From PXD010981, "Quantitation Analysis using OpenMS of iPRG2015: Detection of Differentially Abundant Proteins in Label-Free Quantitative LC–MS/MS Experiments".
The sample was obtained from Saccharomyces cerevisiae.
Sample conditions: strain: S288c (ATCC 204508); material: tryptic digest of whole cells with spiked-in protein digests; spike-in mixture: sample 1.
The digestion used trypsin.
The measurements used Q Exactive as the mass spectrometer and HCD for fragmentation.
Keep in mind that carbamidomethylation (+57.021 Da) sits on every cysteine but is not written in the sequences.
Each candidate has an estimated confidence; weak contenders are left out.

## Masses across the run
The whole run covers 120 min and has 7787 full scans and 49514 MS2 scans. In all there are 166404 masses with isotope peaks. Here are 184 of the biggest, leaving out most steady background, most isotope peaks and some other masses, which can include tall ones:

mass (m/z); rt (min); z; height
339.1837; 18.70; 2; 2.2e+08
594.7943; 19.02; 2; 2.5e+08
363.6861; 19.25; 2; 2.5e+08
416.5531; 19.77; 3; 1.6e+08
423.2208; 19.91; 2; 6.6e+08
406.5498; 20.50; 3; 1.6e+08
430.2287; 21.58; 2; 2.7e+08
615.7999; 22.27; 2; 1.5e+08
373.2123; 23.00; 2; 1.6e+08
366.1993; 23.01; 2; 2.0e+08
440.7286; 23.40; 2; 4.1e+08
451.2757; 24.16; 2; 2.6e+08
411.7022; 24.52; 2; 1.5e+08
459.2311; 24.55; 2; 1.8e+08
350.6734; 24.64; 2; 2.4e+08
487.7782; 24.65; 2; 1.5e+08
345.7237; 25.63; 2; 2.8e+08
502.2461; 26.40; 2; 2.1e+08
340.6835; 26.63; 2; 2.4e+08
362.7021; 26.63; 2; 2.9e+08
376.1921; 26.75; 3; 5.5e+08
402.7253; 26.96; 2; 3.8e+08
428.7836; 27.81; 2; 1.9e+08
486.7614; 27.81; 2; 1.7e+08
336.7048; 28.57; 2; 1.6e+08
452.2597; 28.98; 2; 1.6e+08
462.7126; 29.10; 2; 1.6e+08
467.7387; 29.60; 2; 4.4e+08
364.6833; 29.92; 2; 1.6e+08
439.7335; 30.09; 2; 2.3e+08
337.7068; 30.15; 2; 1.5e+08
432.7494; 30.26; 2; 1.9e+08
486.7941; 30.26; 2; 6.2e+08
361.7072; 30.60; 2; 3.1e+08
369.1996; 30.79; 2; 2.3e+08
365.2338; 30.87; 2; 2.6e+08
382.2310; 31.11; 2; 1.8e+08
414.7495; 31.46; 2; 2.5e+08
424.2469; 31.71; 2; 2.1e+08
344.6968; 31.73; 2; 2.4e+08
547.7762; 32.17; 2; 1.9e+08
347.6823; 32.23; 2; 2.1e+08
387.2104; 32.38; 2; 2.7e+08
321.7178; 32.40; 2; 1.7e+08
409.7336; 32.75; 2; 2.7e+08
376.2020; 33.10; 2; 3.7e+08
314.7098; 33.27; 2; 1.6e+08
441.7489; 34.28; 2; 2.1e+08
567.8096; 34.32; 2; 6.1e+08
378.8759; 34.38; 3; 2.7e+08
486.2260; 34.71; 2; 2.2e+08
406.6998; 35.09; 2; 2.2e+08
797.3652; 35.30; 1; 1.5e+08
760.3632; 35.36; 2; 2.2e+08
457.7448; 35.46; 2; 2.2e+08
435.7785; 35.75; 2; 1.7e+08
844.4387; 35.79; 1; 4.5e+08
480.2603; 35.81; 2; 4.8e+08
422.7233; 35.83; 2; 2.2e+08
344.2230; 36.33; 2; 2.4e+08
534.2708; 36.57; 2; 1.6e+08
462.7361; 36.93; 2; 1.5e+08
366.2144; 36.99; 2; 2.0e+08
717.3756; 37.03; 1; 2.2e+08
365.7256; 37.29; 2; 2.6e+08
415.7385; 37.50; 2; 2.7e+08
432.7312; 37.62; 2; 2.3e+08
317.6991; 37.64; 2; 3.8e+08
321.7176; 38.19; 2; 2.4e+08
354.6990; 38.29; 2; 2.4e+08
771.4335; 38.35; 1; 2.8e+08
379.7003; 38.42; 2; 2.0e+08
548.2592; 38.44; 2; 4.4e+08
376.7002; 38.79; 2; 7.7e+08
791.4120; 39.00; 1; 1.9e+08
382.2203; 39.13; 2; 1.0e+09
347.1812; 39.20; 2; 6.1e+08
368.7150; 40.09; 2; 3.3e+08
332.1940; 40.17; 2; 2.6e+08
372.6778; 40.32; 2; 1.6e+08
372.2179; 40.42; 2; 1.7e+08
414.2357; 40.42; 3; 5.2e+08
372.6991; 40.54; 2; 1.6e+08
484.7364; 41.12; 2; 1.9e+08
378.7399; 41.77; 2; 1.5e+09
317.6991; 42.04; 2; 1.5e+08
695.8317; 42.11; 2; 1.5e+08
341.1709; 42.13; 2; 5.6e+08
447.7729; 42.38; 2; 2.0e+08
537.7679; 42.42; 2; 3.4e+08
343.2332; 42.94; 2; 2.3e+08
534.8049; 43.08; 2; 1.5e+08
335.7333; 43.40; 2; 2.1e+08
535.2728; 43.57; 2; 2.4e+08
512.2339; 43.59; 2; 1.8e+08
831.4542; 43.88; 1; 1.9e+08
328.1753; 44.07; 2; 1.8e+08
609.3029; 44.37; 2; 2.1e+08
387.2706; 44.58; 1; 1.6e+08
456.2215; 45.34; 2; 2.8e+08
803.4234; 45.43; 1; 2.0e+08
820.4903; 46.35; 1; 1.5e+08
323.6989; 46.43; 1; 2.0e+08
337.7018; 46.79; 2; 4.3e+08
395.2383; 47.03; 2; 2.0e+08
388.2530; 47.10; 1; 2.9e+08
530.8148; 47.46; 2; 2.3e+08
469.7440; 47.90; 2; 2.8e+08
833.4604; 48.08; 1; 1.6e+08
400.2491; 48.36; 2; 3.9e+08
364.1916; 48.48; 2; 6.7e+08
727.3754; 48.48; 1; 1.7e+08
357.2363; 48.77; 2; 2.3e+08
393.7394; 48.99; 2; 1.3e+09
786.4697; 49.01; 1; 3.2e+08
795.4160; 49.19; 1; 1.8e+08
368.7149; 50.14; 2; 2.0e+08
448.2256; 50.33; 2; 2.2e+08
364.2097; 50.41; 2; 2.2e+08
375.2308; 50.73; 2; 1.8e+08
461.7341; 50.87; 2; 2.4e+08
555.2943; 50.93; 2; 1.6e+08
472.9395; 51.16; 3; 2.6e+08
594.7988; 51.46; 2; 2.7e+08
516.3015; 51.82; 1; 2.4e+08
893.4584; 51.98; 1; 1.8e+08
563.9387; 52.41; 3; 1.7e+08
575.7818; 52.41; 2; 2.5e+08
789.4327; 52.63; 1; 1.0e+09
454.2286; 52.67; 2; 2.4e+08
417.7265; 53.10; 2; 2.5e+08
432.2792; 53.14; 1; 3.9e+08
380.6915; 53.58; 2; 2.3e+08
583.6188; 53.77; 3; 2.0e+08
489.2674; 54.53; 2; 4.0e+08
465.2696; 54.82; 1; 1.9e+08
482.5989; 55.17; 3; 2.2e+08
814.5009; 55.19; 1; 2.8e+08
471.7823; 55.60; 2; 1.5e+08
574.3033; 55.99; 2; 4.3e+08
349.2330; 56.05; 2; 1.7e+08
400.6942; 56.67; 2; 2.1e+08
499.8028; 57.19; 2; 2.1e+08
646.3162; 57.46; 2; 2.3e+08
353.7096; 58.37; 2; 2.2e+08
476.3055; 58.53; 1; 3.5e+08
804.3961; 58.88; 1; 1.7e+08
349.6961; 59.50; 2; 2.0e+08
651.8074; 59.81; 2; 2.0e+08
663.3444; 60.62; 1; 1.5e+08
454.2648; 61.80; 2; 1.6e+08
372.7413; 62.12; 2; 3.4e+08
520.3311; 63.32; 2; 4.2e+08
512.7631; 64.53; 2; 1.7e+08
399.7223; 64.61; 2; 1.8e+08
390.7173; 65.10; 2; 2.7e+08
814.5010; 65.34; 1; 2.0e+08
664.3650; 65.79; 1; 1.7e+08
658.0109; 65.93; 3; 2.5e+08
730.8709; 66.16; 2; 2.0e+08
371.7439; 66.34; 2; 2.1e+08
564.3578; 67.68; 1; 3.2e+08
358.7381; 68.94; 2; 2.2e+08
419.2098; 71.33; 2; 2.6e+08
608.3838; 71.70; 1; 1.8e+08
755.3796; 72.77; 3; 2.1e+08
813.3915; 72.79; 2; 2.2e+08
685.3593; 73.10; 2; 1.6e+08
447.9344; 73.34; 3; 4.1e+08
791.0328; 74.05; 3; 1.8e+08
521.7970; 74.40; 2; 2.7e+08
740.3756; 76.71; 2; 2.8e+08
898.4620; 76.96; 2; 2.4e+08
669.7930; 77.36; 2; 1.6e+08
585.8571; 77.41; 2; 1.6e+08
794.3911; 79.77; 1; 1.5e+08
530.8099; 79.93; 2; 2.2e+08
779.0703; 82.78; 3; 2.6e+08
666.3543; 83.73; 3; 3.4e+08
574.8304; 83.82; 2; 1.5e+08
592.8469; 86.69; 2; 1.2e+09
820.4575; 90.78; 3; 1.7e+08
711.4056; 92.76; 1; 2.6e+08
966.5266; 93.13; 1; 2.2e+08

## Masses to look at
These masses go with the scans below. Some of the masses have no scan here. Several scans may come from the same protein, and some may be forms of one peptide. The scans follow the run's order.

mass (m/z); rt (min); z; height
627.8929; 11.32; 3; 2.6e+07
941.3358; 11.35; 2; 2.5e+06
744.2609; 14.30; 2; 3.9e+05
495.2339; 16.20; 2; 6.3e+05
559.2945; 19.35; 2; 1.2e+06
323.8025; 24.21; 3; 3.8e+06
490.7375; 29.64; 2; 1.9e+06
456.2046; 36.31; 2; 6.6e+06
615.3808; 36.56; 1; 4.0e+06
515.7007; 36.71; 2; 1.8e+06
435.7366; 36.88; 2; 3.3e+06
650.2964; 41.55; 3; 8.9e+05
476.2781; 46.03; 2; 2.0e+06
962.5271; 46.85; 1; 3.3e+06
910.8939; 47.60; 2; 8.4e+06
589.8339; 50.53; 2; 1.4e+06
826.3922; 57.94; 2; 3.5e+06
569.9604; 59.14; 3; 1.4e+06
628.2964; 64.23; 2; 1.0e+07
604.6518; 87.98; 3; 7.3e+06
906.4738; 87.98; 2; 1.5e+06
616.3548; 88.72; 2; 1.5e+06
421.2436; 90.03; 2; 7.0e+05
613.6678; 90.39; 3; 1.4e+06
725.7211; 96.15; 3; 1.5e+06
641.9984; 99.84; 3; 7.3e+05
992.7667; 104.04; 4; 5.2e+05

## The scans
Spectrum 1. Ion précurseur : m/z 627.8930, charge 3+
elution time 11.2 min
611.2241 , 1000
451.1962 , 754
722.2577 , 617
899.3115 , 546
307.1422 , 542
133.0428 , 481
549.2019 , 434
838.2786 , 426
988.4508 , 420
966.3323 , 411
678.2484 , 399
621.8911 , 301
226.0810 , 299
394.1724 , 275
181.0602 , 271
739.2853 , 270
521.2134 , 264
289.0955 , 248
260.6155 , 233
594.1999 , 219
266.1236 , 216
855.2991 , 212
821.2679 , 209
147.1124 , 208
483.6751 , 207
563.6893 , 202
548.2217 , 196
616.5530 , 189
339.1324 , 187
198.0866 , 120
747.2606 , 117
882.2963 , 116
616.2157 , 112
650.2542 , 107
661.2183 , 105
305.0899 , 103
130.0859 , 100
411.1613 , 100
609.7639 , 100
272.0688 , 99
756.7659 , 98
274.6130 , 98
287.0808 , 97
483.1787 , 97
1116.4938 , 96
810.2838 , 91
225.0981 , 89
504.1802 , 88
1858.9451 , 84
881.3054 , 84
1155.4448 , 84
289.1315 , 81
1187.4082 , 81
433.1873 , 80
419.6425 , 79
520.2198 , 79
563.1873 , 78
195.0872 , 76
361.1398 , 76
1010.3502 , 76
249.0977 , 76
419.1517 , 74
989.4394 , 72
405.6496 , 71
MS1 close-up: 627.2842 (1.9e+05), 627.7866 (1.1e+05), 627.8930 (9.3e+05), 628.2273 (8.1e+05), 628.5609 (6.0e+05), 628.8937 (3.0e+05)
Peak assignments: 130.09 = y1-NH3, 133.04 = immonium C(cam), 147.11 = y1, 195.09 = internal GH, 225.10 = b2-H2O, 226.08 = b2-NH3, 274.61 = b5-H2O(2+), 287.08 = internal CGS-H2O, 289.10 = internal CQ, 289.13 = y2-H2O, 305.09 = internal CGS, 307.14 = y2, 339.13 = b6-H2O(2+), 361.14 = y6-H2O(2+), 394.17 = y3, 411.16 = b4-H2O, 419.15 = b7-H2O(2+), 419.64 = b7-NH3(2+), 433.19 = y4-H2O, 451.20 = y4, 483.18 = b8-H2O(2+), 483.68 = b8-NH3(2+), 504.18 = y12(3+), 548.22 = b5-H2O, 549.20 = b5-NH3, 563.19 = b9-H2O(2+), 563.69 = b9-NH3(2+), 594.20 = y9(2+), 611.22 = y5, 621.89 = p-H2O(3+), 678.25 = b6-NH3, 722.26 = y6-NH3, 739.29 = y6, 747.26 = y12-NH3(2+), 838.28 = b7-NH3, 855.30 = b7, 881.31 = y7-H2O, 882.30 = y7-NH3, 899.31 = y7, 966.33 = b8-NH3, 1010.35 = y8-NH3, 1187.41 = y9
Assignment: QNEGHECQCQCGSCK, probability 99%

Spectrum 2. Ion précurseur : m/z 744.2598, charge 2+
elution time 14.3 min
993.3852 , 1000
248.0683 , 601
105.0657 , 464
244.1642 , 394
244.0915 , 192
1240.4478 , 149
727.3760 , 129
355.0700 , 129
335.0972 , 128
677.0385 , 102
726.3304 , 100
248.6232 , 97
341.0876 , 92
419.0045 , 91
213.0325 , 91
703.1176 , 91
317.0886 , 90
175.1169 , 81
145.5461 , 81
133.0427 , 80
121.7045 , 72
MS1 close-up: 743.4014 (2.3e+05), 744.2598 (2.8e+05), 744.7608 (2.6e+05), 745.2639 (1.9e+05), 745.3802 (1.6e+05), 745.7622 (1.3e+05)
Peak assignments: 133.04 = immonium C(cam), 248.07 = b2, 317.09 = b3-H2O, 335.10 = b3, 993.39 = y9, 1240.45 = y11
Assignment: SCSCPTGCNSDDK, probability 90%

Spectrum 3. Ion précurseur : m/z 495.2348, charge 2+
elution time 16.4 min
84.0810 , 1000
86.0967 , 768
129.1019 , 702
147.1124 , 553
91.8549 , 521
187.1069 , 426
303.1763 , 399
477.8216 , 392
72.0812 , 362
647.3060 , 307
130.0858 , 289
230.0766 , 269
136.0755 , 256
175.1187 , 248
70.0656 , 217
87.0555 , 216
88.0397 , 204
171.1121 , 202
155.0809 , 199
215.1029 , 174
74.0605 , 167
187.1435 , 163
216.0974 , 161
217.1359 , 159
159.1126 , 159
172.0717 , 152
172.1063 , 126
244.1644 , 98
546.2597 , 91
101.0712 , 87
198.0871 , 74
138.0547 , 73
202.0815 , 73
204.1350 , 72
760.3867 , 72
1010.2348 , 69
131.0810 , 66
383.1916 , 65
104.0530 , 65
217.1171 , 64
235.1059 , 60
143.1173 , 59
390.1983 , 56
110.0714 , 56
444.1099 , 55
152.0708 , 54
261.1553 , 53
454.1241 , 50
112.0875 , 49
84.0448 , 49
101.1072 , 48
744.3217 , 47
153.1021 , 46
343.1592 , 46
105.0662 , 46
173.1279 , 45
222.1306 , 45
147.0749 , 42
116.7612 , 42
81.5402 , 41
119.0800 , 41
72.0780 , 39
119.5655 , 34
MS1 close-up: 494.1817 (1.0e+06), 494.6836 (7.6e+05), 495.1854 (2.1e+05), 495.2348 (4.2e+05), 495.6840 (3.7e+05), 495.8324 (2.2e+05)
Peak assignments: 74.06 = immonium T, 84.04 = immonium Q-NH3, 86.10 = immonium L/I, 87.06 = a1, 88.04 = immonium D, 101.07 = immonium Q, 112.09 = immonium R-NH3, 175.12 = y1, 202.08 = a2, 230.08 = b2, 303.18 = y2, 343.16 = b3, 546.26 = y4, 647.31 = y5, 760.39 = y6
Assignment: NDITQDQR, probability 98%

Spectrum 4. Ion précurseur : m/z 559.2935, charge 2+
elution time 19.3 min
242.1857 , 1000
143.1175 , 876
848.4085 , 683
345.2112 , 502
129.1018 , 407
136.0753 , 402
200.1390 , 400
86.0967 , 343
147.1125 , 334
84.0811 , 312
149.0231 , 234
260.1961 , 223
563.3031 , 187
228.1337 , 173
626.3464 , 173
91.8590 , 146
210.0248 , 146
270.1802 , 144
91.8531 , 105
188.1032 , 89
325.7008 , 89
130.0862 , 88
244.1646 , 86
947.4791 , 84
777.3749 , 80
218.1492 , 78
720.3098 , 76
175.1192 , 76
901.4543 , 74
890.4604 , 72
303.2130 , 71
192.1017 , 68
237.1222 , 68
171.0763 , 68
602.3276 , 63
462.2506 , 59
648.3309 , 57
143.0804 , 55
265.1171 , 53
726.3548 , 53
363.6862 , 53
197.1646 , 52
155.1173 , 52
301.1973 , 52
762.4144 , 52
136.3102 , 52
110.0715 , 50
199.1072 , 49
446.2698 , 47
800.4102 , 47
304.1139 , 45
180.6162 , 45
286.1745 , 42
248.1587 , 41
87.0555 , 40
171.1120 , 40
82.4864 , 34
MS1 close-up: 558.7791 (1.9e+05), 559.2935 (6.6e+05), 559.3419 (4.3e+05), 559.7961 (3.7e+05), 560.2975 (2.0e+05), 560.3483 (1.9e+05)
Peak assignments: nothing assigned
Assignment: unidentified

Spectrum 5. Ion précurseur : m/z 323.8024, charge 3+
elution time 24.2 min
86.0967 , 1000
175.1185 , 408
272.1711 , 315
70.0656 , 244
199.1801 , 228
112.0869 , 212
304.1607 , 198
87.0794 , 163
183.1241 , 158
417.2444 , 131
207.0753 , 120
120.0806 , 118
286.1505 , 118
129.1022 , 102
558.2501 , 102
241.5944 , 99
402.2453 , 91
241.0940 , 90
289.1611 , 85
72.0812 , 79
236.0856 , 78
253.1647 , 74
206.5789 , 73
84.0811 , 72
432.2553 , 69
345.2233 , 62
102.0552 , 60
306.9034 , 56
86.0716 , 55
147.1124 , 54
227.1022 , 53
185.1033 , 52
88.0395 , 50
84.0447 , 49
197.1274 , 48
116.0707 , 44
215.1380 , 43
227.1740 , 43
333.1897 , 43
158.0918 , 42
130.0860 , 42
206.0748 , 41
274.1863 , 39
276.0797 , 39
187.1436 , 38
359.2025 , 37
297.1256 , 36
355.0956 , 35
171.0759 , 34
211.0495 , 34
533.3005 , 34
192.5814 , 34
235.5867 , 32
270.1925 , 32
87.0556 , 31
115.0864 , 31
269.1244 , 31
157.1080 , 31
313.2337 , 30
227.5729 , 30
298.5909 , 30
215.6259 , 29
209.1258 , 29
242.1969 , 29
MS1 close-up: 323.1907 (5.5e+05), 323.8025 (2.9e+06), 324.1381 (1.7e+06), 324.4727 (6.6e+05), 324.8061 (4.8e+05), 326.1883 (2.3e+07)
Peak assignments: nothing assigned
Assignment: no peptide assigned

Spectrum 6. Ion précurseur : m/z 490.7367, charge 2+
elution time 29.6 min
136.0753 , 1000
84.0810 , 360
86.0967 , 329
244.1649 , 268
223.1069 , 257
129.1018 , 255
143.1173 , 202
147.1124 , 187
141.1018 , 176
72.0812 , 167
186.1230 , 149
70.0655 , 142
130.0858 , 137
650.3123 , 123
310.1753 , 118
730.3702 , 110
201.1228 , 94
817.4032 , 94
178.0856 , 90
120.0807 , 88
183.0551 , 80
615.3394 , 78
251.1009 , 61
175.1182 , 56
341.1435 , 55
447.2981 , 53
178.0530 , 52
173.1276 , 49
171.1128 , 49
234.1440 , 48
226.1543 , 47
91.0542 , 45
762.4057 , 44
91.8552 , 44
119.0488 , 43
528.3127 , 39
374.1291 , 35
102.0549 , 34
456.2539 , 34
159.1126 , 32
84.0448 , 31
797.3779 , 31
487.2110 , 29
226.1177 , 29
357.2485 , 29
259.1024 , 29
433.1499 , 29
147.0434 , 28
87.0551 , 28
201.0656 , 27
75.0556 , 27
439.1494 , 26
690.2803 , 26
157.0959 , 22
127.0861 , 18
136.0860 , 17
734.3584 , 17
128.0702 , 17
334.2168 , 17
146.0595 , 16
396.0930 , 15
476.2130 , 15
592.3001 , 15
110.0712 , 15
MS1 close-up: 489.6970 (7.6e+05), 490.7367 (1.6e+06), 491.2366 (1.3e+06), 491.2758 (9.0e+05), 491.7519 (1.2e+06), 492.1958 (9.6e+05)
Peak assignments: 70.07 = immonium P, 84.08 = immonium K-NH3, 86.10 = immonium L/I, 87.06 = immonium N, 129.10 = y1-H2O, 130.09 = y1-NH3, 136.08 = immonium Y, 147.11 = y1, 223.11 = a2, 226.15 = y2-H2O, 244.16 = y2, 251.10 = b2, 259.10 = internal SGN, 357.25 = y3, 374.13 = internal DSGN, 528.31 = y5, 615.34 = y6, 730.37 = y7, 817.40 = y8
Assignment: YSDSGNLPK, probability 99%

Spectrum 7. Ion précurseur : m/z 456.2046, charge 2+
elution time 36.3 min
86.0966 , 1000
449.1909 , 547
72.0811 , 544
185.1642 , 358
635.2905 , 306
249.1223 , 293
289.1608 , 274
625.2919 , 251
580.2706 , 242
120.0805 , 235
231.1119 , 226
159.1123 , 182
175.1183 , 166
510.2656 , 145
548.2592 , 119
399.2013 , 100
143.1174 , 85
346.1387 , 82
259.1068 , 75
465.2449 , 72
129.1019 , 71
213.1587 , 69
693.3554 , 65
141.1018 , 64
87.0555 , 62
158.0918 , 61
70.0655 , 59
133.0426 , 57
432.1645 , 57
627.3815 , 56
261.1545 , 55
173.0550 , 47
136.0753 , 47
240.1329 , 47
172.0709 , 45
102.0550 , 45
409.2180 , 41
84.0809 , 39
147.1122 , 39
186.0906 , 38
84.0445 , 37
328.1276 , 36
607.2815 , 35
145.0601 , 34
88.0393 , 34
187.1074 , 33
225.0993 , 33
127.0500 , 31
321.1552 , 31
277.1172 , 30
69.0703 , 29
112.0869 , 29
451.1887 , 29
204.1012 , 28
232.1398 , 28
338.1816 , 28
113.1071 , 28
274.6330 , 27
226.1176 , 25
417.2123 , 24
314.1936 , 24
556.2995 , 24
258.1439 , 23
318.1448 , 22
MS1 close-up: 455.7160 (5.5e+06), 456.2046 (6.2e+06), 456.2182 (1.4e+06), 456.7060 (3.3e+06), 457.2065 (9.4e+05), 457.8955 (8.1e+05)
Peak assignments: 72.08 = immonium V, 84.04 = immonium E-H2O, 102.06 = a1, 112.09 = immonium R-NH3, 120.08 = immonium F, 133.04 = immonium C(cam), 158.09 = y1-NH3, 159.11 = internal SV-CO, 175.12 = y1, 187.11 = internal SV, 225.10 = y4(2+), 232.14 = y2, 249.12 = a2, 259.11 = b2-H2O, 274.63 = y5(2+), 277.12 = b2, 289.16 = y3, 346.14 = b3-H2O, 432.16 = y4-NH3, 449.19 = y4, 548.26 = y5, 635.29 = y6
Assignment: EFSVCGGR, probability 99%

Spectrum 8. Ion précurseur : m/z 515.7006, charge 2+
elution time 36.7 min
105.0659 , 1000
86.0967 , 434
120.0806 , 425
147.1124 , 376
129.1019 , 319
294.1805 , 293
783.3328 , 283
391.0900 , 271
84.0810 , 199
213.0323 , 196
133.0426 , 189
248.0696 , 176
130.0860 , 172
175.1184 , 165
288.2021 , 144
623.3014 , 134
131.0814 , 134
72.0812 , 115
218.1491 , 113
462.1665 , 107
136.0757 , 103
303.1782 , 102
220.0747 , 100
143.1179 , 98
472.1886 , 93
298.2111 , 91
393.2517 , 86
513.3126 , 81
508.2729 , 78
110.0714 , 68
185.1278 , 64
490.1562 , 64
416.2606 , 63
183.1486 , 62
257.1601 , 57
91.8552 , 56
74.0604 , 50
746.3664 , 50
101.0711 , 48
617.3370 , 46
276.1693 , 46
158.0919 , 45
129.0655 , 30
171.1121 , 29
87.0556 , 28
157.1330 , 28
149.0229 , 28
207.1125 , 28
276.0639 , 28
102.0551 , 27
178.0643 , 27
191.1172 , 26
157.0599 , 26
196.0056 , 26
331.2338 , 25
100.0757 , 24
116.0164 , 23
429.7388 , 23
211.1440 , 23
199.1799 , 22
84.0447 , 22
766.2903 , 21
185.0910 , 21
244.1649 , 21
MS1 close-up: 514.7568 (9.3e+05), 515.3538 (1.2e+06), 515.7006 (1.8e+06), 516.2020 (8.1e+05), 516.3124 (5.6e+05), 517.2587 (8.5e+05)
Peak assignments: 72.08 = immonium V, 84.08 = immonium K-NH3, 120.08 = immonium F, 129.10 = y1-H2O, 130.09 = y1-NH3, 133.04 = immonium C(cam), 147.11 = y1, 220.07 = a2, 248.07 = b2, 276.17 = y2-H2O, 294.18 = y2, 391.09 = internal CDD, 393.25 = y3, 472.19 = y7(2+), 490.16 = internal CDDV, 508.27 = y4, 623.30 = y5, 783.33 = y6
Assignment: SCCDDVFK, probability 99%

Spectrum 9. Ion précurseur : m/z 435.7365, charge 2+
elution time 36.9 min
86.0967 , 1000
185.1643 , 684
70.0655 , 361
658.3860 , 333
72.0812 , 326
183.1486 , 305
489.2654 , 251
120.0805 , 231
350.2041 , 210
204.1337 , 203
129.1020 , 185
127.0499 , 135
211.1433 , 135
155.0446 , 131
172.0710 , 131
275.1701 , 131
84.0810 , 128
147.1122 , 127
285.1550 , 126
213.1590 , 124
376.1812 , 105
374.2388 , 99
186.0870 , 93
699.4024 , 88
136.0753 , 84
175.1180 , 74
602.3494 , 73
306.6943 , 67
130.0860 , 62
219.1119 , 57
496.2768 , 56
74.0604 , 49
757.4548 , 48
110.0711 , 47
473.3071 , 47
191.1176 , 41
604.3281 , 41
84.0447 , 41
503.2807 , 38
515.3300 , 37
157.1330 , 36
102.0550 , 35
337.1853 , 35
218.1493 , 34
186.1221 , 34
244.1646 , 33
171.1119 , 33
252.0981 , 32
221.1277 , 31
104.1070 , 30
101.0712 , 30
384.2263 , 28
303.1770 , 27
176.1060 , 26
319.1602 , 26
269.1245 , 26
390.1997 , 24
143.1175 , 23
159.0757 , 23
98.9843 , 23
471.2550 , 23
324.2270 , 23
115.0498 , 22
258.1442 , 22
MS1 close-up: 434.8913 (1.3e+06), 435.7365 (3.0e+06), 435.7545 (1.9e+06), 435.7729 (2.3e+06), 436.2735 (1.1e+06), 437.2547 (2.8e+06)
Peak assignments: 70.07 = immonium P, 84.08 = immonium K-NH3, 86.10 = immonium L/I, 129.10 = y1-H2O, 130.09 = y1-NH3, 147.11 = y1, 155.04 = b2-NH3, 172.07 = b2, 186.12 = y2-H2O, 204.13 = y2, 252.10 = b3-NH3, 269.12 = b3, 319.16 = y3, 324.23 = internal PIL, 350.20 = y7(2+), 376.18 = y4, 471.26 = y5-H2O, 489.27 = y5, 496.28 = internal PILGD, 602.35 = y6, 699.40 = y7
Assignment: GNPILGDGK, probability 99%

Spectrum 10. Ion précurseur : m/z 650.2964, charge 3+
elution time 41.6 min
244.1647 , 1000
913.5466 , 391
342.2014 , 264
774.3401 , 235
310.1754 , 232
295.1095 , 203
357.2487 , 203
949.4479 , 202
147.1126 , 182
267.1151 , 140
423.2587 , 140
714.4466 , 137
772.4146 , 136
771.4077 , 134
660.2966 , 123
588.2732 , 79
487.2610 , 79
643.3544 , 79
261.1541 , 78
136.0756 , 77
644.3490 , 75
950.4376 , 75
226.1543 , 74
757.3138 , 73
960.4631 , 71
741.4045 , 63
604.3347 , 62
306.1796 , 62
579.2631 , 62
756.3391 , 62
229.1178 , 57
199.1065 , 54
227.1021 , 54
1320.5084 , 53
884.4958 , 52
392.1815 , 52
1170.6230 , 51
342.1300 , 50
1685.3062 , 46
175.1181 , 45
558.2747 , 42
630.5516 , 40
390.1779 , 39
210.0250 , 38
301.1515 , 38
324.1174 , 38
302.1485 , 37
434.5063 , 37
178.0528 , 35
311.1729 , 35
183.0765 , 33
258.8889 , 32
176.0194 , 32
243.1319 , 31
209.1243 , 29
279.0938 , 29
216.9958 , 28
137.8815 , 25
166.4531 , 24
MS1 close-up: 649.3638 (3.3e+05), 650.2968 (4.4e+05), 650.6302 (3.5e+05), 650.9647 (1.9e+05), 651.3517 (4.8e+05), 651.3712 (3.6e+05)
Peak assignments: 147.11 = y1, 261.15 = y2, 579.26 = y10-H2O(2+), 588.27 = y10(2+), 604.33 = y5, 660.30 = b6, 756.34 = b7-H2O, 757.31 = b7-NH3, 774.34 = b7, 949.45 = y8
Assignment: KAMEEANPEDTEETLNK, probability 90%

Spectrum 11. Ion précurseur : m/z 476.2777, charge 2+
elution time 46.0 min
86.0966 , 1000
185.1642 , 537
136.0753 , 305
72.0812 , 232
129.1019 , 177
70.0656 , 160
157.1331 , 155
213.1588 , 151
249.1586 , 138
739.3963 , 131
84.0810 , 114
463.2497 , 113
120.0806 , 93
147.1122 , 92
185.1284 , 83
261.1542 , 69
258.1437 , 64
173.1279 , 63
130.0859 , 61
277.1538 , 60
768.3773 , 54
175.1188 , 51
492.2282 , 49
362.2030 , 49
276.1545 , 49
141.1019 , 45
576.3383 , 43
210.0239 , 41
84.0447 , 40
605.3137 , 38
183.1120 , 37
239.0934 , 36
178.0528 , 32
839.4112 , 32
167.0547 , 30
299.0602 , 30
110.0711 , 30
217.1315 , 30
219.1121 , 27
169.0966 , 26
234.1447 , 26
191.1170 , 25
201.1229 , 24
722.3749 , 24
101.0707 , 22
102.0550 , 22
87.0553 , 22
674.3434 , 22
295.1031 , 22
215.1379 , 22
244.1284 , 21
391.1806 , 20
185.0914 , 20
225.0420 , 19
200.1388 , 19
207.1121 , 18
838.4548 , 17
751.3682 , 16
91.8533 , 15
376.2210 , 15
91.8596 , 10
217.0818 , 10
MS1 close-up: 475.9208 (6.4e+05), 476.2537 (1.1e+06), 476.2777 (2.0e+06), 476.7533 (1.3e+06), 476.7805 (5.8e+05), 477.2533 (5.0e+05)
Peak assignments: 72.08 = immonium V, 84.08 = immonium K-NH3, 86.10 = immonium L/I, 87.06 = immonium N, 129.10 = y1-H2O, 130.09 = y1-NH3, 136.08 = immonium Y, 147.11 = y1, 185.16 = a2, 213.16 = b2, 215.14 = internal IT, 244.13 = y2-NH3, 249.16 = internal YI-CO, 261.15 = y2, 277.15 = internal YI, 362.20 = y3, 376.22 = b3, 463.25 = y4, 576.34 = y5, 722.37 = y6-NH3, 739.40 = y6, 838.45 = y7
Assignment: LVYITTNK, probability 99%
Another precursor seems to contribute: LAYLTDEK (2+, m/z 476.75): 185.13 = b2, 276.15 = y2, 391.18 = y3, 492.23 = y4, 605.31 = y5, 768.38 = y6, 839.41 = y7

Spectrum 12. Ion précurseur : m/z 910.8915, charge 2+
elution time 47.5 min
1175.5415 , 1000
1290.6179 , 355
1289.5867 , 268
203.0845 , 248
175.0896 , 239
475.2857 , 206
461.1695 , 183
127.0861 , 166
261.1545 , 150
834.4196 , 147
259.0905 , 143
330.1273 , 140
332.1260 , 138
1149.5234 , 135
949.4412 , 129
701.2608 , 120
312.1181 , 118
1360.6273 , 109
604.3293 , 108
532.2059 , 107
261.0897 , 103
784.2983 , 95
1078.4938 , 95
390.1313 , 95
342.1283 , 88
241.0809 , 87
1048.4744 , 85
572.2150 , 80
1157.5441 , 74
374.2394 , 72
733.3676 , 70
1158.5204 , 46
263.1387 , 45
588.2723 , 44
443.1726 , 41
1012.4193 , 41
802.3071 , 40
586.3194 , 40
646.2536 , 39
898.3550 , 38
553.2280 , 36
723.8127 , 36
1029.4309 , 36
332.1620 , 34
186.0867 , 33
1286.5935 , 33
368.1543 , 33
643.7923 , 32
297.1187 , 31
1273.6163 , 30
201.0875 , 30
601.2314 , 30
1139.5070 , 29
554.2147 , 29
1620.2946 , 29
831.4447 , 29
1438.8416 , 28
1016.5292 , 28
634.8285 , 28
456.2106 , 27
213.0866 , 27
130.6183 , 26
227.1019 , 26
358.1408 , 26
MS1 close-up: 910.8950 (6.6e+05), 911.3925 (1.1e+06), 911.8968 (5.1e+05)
Relative to scan 10, this peptide measures about 128.10 Da lighter. Recurring here: that scan's y2, y5, y8 and y10(2+). Shifted by that mass: scan 10's b6 to 532.21 (b5 here), b7 to 646.25 (b6 here).
Peak assignments: 175.09 = a2, 186.09 = internal AN, 201.09 = internal EA, 203.08 = b2, 227.10 = internal PE, 241.08 = internal EE-H2O, 259.09 = internal EE, 261.09 = internal ME, 261.15 = y2, 312.12 = internal EEA-H2O, 330.13 = internal EEA, 332.13 = b3, 342.13 = internal PED, 374.24 = y3, 390.13 = internal MEE, 461.17 = b4, 475.29 = y4, 532.21 = b5, 572.22 = internal PEDTE, 586.32 = y5-H2O, 588.27 = y10(2+), 604.33 = y5, 646.25 = b6, 701.26 = internal PEDTEE, 733.37 = y6, 834.42 = y7, 949.44 = y8, 1078.49 = y9, 1157.54 = y10-H2O, 1158.52 = y10-NH3, 1175.54 = y10, 1289.59 = y11, 1360.63 = y12
Assignment: AMEEANPEDTEETLNK, probability 99%

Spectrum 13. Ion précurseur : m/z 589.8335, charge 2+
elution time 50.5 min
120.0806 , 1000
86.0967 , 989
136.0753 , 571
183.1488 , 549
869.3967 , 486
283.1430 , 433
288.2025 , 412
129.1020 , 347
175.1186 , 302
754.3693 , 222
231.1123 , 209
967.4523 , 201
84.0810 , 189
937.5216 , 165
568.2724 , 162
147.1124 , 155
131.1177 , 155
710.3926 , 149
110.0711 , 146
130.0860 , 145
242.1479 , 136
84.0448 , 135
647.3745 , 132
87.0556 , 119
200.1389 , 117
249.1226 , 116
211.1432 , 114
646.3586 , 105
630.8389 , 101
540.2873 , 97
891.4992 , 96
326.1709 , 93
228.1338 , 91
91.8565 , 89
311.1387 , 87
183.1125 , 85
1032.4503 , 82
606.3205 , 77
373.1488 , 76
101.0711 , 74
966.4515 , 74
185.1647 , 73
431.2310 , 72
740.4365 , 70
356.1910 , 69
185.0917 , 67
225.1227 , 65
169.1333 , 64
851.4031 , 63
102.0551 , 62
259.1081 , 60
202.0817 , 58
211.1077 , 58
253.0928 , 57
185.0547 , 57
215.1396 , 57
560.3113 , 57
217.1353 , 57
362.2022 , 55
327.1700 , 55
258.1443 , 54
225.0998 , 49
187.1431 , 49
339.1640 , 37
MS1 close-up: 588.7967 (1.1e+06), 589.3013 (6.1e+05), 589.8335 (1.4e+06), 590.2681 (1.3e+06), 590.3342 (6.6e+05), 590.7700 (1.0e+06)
Peak assignments: 84.04 = immonium Q-NH3, 86.10 = immonium L/I, 87.06 = immonium N, 101.07 = immonium Q, 110.07 = immonium H, 175.12 = y1, 225.12 = b2-NH3, 242.15 = b2, 288.20 = y2, 339.16 = b3-NH3, 356.19 = b3, 540.29 = y4, 710.39 = y6, 937.52 = y8
Assignment: IQNLGIHDIR, probability 99%

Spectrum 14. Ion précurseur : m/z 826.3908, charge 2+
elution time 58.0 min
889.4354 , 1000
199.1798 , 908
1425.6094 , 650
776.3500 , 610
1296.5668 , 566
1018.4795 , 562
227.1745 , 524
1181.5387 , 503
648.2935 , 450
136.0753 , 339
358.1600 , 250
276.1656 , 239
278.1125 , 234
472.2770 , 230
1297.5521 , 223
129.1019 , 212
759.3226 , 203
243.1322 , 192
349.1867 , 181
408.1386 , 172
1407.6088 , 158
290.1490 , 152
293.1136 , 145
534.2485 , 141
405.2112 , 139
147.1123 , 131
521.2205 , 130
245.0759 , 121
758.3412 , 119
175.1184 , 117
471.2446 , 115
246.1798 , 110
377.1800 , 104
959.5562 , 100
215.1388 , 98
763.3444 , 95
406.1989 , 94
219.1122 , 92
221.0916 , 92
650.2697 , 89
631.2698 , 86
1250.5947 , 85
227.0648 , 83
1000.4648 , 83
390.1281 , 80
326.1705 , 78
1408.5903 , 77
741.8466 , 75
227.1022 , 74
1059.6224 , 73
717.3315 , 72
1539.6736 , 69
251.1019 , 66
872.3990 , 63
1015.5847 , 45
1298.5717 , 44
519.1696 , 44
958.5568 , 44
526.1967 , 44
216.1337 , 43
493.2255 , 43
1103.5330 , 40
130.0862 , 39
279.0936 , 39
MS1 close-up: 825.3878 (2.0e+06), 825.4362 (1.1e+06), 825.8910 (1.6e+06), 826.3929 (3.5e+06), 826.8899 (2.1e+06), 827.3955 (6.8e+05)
Peak assignments: 136.08 = immonium Y, 175.12 = y1, 199.18 = a2, 215.14 = internal LE-CO, 227.06 = internal ED-H2O, 227.17 = b2, 243.13 = internal LE, 245.08 = internal ED, 276.17 = y2, 293.11 = internal YE, 358.16 = internal LED, 390.13 = internal EDY-H2O, 405.21 = y3, 406.20 = internal YEL, 408.14 = internal EDY, 471.24 = b4, 521.22 = internal LEDY, 534.25 = y4, 631.27 = y5-NH3, 648.29 = y5, 758.34 = y6-H2O, 759.32 = y6-NH3, 763.34 = b6, 776.35 = y6, 889.44 = y7, 1000.46 = y8-H2O, 1018.48 = y8, 1181.54 = y9, 1296.57 = y10, 1407.61 = y11-H2O, 1408.59 = y11-NH3, 1425.61 = y11
Assignment: ILEDYELQNEETR, probability 99%

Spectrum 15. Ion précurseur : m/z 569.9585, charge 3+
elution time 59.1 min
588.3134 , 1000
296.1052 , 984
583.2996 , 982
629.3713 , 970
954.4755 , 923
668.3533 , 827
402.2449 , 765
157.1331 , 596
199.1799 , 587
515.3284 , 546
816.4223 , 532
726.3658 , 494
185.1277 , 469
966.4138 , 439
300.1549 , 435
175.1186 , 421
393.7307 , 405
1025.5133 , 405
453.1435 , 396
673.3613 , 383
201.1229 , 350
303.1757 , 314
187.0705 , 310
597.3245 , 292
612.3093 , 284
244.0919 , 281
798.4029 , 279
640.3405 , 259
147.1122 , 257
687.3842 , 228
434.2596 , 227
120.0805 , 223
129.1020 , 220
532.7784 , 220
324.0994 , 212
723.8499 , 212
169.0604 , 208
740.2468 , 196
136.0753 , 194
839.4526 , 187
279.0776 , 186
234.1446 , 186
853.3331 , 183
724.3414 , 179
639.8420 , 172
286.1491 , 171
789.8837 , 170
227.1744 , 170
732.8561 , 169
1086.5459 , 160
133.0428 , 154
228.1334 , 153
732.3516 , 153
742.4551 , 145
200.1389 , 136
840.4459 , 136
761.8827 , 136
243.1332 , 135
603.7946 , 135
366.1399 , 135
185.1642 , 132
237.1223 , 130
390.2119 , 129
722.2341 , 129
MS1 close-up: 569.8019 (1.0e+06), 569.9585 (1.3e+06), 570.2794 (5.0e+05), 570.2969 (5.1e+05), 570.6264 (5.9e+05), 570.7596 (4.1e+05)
Peak assignments: 175.12 = y1, 199.18 = a2, 227.17 = b2, 286.15 = y2-NH3, 303.18 = y2, 402.24 = y3, 515.33 = y4, 603.79 = y10-NH3(2+), 612.31 = y10(2+), 629.37 = y5, 732.35 = y12-H2O(2+), 732.86 = y12-H2O(2+) M+1, 742.46 = y6, 966.41 = b8, 1086.55 = y9
Assignment: LLEEHDNDLNLVQR, probability 99%

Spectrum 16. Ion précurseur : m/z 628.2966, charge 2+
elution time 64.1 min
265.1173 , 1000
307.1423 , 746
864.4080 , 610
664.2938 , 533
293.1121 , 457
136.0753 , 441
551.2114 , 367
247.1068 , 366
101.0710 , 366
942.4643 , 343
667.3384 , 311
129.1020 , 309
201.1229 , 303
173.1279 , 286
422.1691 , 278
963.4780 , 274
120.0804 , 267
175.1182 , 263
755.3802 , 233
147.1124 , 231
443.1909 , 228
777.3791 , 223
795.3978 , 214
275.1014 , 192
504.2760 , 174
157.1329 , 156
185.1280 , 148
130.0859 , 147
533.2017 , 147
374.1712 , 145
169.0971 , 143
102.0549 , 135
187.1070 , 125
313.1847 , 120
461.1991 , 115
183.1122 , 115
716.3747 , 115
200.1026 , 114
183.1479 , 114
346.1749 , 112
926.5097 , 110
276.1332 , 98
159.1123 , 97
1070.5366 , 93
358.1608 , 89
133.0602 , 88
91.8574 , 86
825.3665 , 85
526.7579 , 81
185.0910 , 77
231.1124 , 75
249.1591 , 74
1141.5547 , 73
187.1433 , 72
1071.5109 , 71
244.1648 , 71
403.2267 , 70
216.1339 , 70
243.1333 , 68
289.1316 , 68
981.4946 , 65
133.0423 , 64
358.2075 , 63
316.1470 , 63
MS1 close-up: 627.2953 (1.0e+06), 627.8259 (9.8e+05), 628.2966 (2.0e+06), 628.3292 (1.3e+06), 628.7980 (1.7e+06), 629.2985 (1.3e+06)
Peak assignments: 102.05 = a1, 129.10 = y1-H2O, 130.09 = y1-NH3, 133.04 = immonium C(cam), 136.08 = immonium Y, 147.11 = y1, 159.11 = internal VS-CO, 169.10 = internal VS-H2O, 173.13 = internal SL-CO, 183.11 = internal SL-H2O, 187.11 = internal VS, 201.12 = internal SL, 243.13 = internal LE, 265.12 = a2, 275.10 = b2-H2O, 289.13 = y2-H2O, 293.11 = b2, 307.14 = y2, 358.16 = internal LED, 374.17 = b3-H2O, 422.17 = y3, 461.20 = b4-H2O, 533.20 = y4-H2O, 551.21 = y4, 664.29 = y5, 777.38 = y6, 864.41 = y7, 963.48 = y8
Assignment: EYVSLLEDCK, probability 99%

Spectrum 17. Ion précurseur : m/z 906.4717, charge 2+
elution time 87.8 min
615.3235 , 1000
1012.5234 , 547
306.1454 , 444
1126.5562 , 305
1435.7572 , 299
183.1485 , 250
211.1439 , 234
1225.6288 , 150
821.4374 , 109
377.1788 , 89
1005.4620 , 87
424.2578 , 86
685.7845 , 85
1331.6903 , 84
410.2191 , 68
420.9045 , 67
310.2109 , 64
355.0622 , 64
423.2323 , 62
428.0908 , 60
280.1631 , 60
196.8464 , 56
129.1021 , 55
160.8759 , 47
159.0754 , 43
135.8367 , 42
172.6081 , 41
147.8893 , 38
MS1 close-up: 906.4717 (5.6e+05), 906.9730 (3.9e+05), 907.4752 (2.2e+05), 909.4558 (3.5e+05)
Peak assignments: 129.10 = y1-H2O, 159.08 = b2, 183.15 = internal PI-CO, 211.14 = internal PI, 306.15 = b3, 310.21 = internal PIV, 377.18 = b4, 615.32 = y5, 1012.52 = y9, 1126.56 = y10, 1225.63 = y11, 1435.76 = y13
Assignment: SAFAPIVNPSNVPWGQK, probability 90%

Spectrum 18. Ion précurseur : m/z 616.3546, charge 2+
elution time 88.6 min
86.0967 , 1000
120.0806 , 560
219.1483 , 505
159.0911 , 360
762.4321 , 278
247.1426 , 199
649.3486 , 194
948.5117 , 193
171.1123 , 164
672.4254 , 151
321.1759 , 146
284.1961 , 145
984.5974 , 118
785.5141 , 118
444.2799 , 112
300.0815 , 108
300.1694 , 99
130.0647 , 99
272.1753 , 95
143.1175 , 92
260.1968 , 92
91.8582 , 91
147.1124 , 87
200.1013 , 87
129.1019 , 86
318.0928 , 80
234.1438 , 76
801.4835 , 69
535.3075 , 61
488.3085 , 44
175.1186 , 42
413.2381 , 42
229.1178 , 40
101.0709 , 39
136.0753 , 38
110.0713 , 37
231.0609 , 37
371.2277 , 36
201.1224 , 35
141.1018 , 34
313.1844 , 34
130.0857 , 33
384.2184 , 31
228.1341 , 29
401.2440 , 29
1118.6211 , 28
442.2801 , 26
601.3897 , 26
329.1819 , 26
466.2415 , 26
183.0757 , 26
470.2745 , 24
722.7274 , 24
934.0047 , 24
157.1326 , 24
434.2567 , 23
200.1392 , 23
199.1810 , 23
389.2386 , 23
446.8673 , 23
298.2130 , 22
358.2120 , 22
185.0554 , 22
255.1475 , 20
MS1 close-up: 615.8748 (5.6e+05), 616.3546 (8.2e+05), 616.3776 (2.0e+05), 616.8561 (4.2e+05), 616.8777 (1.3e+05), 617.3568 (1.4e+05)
Peak assignments: 86.10 = immonium L/I, 129.10 = y1-H2O, 130.09 = y1-NH3, 143.12 = a2, 147.11 = y1, 159.09 = immonium W, 171.11 = b2, 200.14 = internal LN-CO, 201.12 = internal LS, 228.13 = internal LN, 234.14 = y2, 272.18 = internal LW-CO, 284.20 = b3, 300.17 = internal LW, 321.18 = y3, 329.18 = internal LNT, 434.26 = y4, 442.28 = a4, 466.24 = y8-NH3(2+), 470.27 = b4, 535.31 = y5, 649.35 = y6, 762.43 = y7, 948.51 = y8, 1118.62 = y10
Assignment: LGLWLNTLSSK, probability 99%
Another precursor seems to contribute: FVAQIAIVELK (2+, m/z 615.88): 247.14 = b2, 260.20 = y2, 389.24 = y3, 488.31 = y4, 601.39 = y5, 672.43 = y6, 785.51 = y7

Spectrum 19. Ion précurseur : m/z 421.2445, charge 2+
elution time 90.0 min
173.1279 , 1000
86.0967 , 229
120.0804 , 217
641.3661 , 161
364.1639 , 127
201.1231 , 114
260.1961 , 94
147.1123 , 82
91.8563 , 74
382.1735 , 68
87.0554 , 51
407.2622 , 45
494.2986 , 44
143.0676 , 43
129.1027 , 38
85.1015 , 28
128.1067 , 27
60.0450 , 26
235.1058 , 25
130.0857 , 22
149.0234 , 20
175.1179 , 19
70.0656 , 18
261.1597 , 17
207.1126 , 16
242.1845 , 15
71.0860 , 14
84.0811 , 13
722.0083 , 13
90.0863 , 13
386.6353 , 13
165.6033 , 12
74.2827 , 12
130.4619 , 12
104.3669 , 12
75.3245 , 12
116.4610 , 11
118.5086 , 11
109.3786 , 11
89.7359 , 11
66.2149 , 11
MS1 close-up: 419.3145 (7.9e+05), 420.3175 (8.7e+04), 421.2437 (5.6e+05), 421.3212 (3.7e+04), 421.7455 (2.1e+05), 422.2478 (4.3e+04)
Peak assignments: 60.05 = a1, 84.08 = immonium K-NH3, 86.10 = immonium L/I, 120.08 = immonium F, 129.10 = y1-H2O, 130.09 = y1-NH3, 147.11 = y1, 173.13 = a2, 201.12 = b2, 207.11 = internal FS-CO, 235.11 = internal FS, 242.18 = y2-H2O, 260.20 = y2, 261.16 = internal IF, 364.16 = internal FSF-H2O, 382.17 = internal FSF, 407.26 = y3, 494.30 = y4, 641.37 = y5
Assignment: SIFSFLK, probability 99%

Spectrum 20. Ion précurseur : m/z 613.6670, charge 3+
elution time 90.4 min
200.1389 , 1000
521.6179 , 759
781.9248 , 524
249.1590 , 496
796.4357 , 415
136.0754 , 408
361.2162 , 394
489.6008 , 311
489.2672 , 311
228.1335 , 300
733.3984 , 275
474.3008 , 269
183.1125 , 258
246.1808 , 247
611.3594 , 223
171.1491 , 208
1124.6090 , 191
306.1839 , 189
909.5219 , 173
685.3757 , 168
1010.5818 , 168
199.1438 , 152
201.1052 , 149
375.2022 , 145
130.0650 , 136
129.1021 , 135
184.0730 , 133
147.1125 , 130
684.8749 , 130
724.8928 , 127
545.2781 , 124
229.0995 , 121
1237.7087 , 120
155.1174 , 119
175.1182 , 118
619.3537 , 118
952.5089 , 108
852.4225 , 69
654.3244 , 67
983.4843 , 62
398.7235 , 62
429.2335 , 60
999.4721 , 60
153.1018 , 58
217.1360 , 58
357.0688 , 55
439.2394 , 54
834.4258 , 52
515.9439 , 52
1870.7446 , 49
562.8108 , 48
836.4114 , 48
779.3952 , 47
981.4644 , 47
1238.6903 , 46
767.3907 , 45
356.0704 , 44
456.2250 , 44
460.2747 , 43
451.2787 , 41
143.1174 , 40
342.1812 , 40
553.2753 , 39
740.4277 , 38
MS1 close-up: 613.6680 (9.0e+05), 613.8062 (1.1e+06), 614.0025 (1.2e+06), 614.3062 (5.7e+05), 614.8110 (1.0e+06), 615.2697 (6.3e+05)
Peak assignments: 136.08 = immonium Y, 175.12 = y1, 200.14 = internal LN-CO, 201.11 = internal PM-CO, 228.13 = internal LN, 229.10 = internal PM, 249.16 = a2, 306.18 = y5(2+), 342.18 = internal PML, 361.22 = y3, 398.72 = y7(2+), 439.24 = internal IPPM, 456.23 = internal PMLN, 474.30 = y4, 489.27 = y13(3+), 489.60 = y13(3+) M+1, 521.62 = y14(3+), 553.28 = internal PPMLN, 562.81 = y10(2+), 611.36 = y5, 619.35 = y11(2+), 654.32 = internal PPMLNT, 684.87 = y12(2+), 685.38 = y12(2+) M+1, 724.89 = y13-NH3(2+), 733.40 = y13(2+), 781.92 = y14(2+), 796.44 = y7, 909.52 = y8, 1010.58 = y9, 1124.61 = y10, 1237.71 = y11
Assignment: YIPPMLNTLGQHLSVR, probability 99%

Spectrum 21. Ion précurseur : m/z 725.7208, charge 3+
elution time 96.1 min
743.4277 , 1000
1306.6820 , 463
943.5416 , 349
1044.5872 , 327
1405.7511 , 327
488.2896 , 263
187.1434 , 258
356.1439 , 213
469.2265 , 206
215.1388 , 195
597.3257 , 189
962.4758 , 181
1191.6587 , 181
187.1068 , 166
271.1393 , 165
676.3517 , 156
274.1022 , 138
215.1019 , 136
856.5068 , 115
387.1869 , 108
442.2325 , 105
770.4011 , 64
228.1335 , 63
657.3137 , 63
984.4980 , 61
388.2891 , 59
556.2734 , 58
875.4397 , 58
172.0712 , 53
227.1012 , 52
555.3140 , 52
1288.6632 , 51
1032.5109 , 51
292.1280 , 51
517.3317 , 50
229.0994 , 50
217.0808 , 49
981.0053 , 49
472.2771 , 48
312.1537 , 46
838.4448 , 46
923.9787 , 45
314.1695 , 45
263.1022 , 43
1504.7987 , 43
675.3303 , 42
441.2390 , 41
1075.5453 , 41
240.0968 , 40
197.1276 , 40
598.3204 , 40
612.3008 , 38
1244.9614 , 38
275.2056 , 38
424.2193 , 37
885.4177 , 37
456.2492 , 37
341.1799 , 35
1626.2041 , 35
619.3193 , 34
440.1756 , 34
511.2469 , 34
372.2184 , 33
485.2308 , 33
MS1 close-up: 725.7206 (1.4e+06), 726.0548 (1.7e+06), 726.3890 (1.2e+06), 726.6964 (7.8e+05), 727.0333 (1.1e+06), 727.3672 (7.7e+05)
Peak assignments: 172.07 = internal GN, 187.11 = internal VD-CO, 187.14 = a2, 197.13 = b2-H2O, 215.10 = internal VD, 215.14 = b2, 217.08 = internal TD, 227.10 = internal PE, 228.13 = internal GLG, 263.10 = internal DF, 271.14 = internal GNV, 274.10 = internal TDG, 275.21 = y2, 312.15 = b3-H2O, 314.17 = internal VVD, 356.14 = internal PEE, 372.22 = y6(2+), 387.19 = b4, 388.29 = y3, 469.23 = internal LPEE, 472.28 = y8(2+), 517.33 = y4, 597.33 = internal PEELK, 743.43 = y6, 770.40 = b8, 838.44 = y15(2+), 856.51 = y7, 943.54 = y8, 981.01 = y18(2+), 984.50 = b10, 1044.59 = y9, 1191.66 = y10, 1288.66 = y11-H2O, 1306.68 = y11, 1405.75 = y12, 1504.80 = y13
Assignment: ITDGLGNVVDFTSLPEELKK, probability 99%

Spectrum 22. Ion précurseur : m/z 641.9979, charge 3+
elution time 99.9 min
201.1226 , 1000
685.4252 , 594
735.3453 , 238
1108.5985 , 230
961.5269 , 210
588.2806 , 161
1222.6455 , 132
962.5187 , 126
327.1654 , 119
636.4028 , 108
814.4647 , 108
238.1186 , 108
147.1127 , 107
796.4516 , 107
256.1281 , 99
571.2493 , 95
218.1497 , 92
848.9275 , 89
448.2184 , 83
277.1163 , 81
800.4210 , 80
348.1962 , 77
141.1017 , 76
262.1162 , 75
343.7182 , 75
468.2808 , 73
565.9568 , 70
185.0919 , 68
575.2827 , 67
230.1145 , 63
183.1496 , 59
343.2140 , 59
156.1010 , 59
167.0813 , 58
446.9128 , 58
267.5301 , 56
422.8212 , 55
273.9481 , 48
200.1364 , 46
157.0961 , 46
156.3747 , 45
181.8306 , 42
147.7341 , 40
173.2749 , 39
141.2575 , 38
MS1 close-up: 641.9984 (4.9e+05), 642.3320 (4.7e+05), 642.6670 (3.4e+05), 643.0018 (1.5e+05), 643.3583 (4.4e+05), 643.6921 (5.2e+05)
Peak assignments: 147.11 = y1, 157.10 = internal PS-CO, 167.08 = internal PS-H2O, 185.09 = internal PS, 201.12 = a2, 218.15 = y2, 230.11 = internal SAA, 238.12 = internal PSA-H2O, 256.13 = internal PSA, 262.12 = internal FN, 277.12 = internal FE, 327.17 = internal PSAA, 343.21 = y6(2+), 468.28 = internal EPIK, 588.28 = internal PSAAFN, 685.43 = y6, 796.45 = y7-H2O, 814.46 = y7, 961.53 = y8, 1108.60 = y9, 1222.65 = y10
Assignment: DIPSAAFNFFEPIKEAK, probability 90%

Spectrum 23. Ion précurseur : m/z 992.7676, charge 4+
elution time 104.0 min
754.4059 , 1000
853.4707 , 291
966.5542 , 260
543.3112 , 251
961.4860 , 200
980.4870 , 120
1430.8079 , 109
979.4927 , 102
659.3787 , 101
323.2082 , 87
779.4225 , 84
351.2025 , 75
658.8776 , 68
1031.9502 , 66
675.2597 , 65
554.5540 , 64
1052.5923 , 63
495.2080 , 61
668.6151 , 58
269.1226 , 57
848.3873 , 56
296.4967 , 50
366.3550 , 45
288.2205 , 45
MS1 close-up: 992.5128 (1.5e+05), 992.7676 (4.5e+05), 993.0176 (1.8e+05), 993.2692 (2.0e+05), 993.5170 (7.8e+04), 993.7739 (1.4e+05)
Peak assignments: nothing assigned
Assignment: none found

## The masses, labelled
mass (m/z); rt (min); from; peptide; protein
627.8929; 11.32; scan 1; QNEGHECQCQCGSCK; CUP1-1
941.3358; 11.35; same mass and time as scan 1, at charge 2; QNEGHECQCQCGSCK; CUP1-1
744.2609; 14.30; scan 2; SCSCPTGCNSDDK; CUP1-1
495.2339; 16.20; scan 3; NDITQDQR; ENP1
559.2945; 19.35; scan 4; not assigned; -
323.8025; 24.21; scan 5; not assigned; -
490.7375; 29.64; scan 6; YSDSGNLPK; MDM20
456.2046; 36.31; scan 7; EFSVCGGR; YJL068C
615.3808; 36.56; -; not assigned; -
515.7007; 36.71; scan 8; SCCDDVFK; MDM20
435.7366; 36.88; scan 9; GNPILGDGK; FKS1 (or a close relative)
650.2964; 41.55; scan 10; KAMEEANPEDTEETLNK; FKS1
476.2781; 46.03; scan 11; LVYITTNK; NUP133
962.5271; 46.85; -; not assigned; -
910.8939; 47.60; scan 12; AMEEANPEDTEETLNK; FKS1
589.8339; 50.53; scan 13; IQNLGIHDIR; ENT5
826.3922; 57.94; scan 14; ILEDYELQNEETR; RFC3
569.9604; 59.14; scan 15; LLEEHDNDLNLVQR; QDR2
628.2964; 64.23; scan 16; EYVSLLEDCK; GRX3
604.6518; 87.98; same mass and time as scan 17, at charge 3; SAFAPIVNPSNVPWGQK; YJL068C
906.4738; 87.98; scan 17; SAFAPIVNPSNVPWGQK; YJL068C
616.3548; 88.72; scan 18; LGLWLNTLSSK; SCO1
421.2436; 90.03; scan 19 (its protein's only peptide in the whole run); SIFSFLK; BNI4 (rests on one peptide)
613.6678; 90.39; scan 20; YIPPMLNTLGQHLSVR; NUP133
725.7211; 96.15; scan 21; ITDGLGNVVDFTSLPEELKK; POM152
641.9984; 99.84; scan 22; DIPSAAFNFFEPIKEAK; POM152
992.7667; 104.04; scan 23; not assigned; -

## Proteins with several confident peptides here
- Scans 1 and 2: 2 peptides of Copper metallothionein 1-1 (CUP1-1, P0CX80). These scans cover residues 9-23 and 31-43 of its 61 residues.
- Scans 6 and 8: 2 peptides of N-terminal acetyltransferase B complex subunit MDM20 (MDM20, Q12387). These scans cover residues 137-145 and 740-747 of its 796 residues.
- Scans 7 and 17: 2 peptides of S-formylglutathione hydrolase (YJL068C, P40363). These scans cover residues 6-13 and 184-200 of its 299 residues.
- Scans 9, 10 and 12: 3 peptides of 1,3-beta-glucan synthase component FKS1 (FKS1, P38631). These scans cover residues 259-275 and 1074-1082 of its 1876 residues. 1 of the peptides could also come from a close relative.
- Scans 11 and 20: 2 peptides of Nucleoporin NUP133 (NUP133, P36161). These scans cover residues 282-289 and 545-560 of its 1157 residues.
- Scans 21 and 22: 2 peptides of Nucleoporin POM152 (POM152, P39685). These scans cover residues 484-503 and 820-836 of its 1337 residues.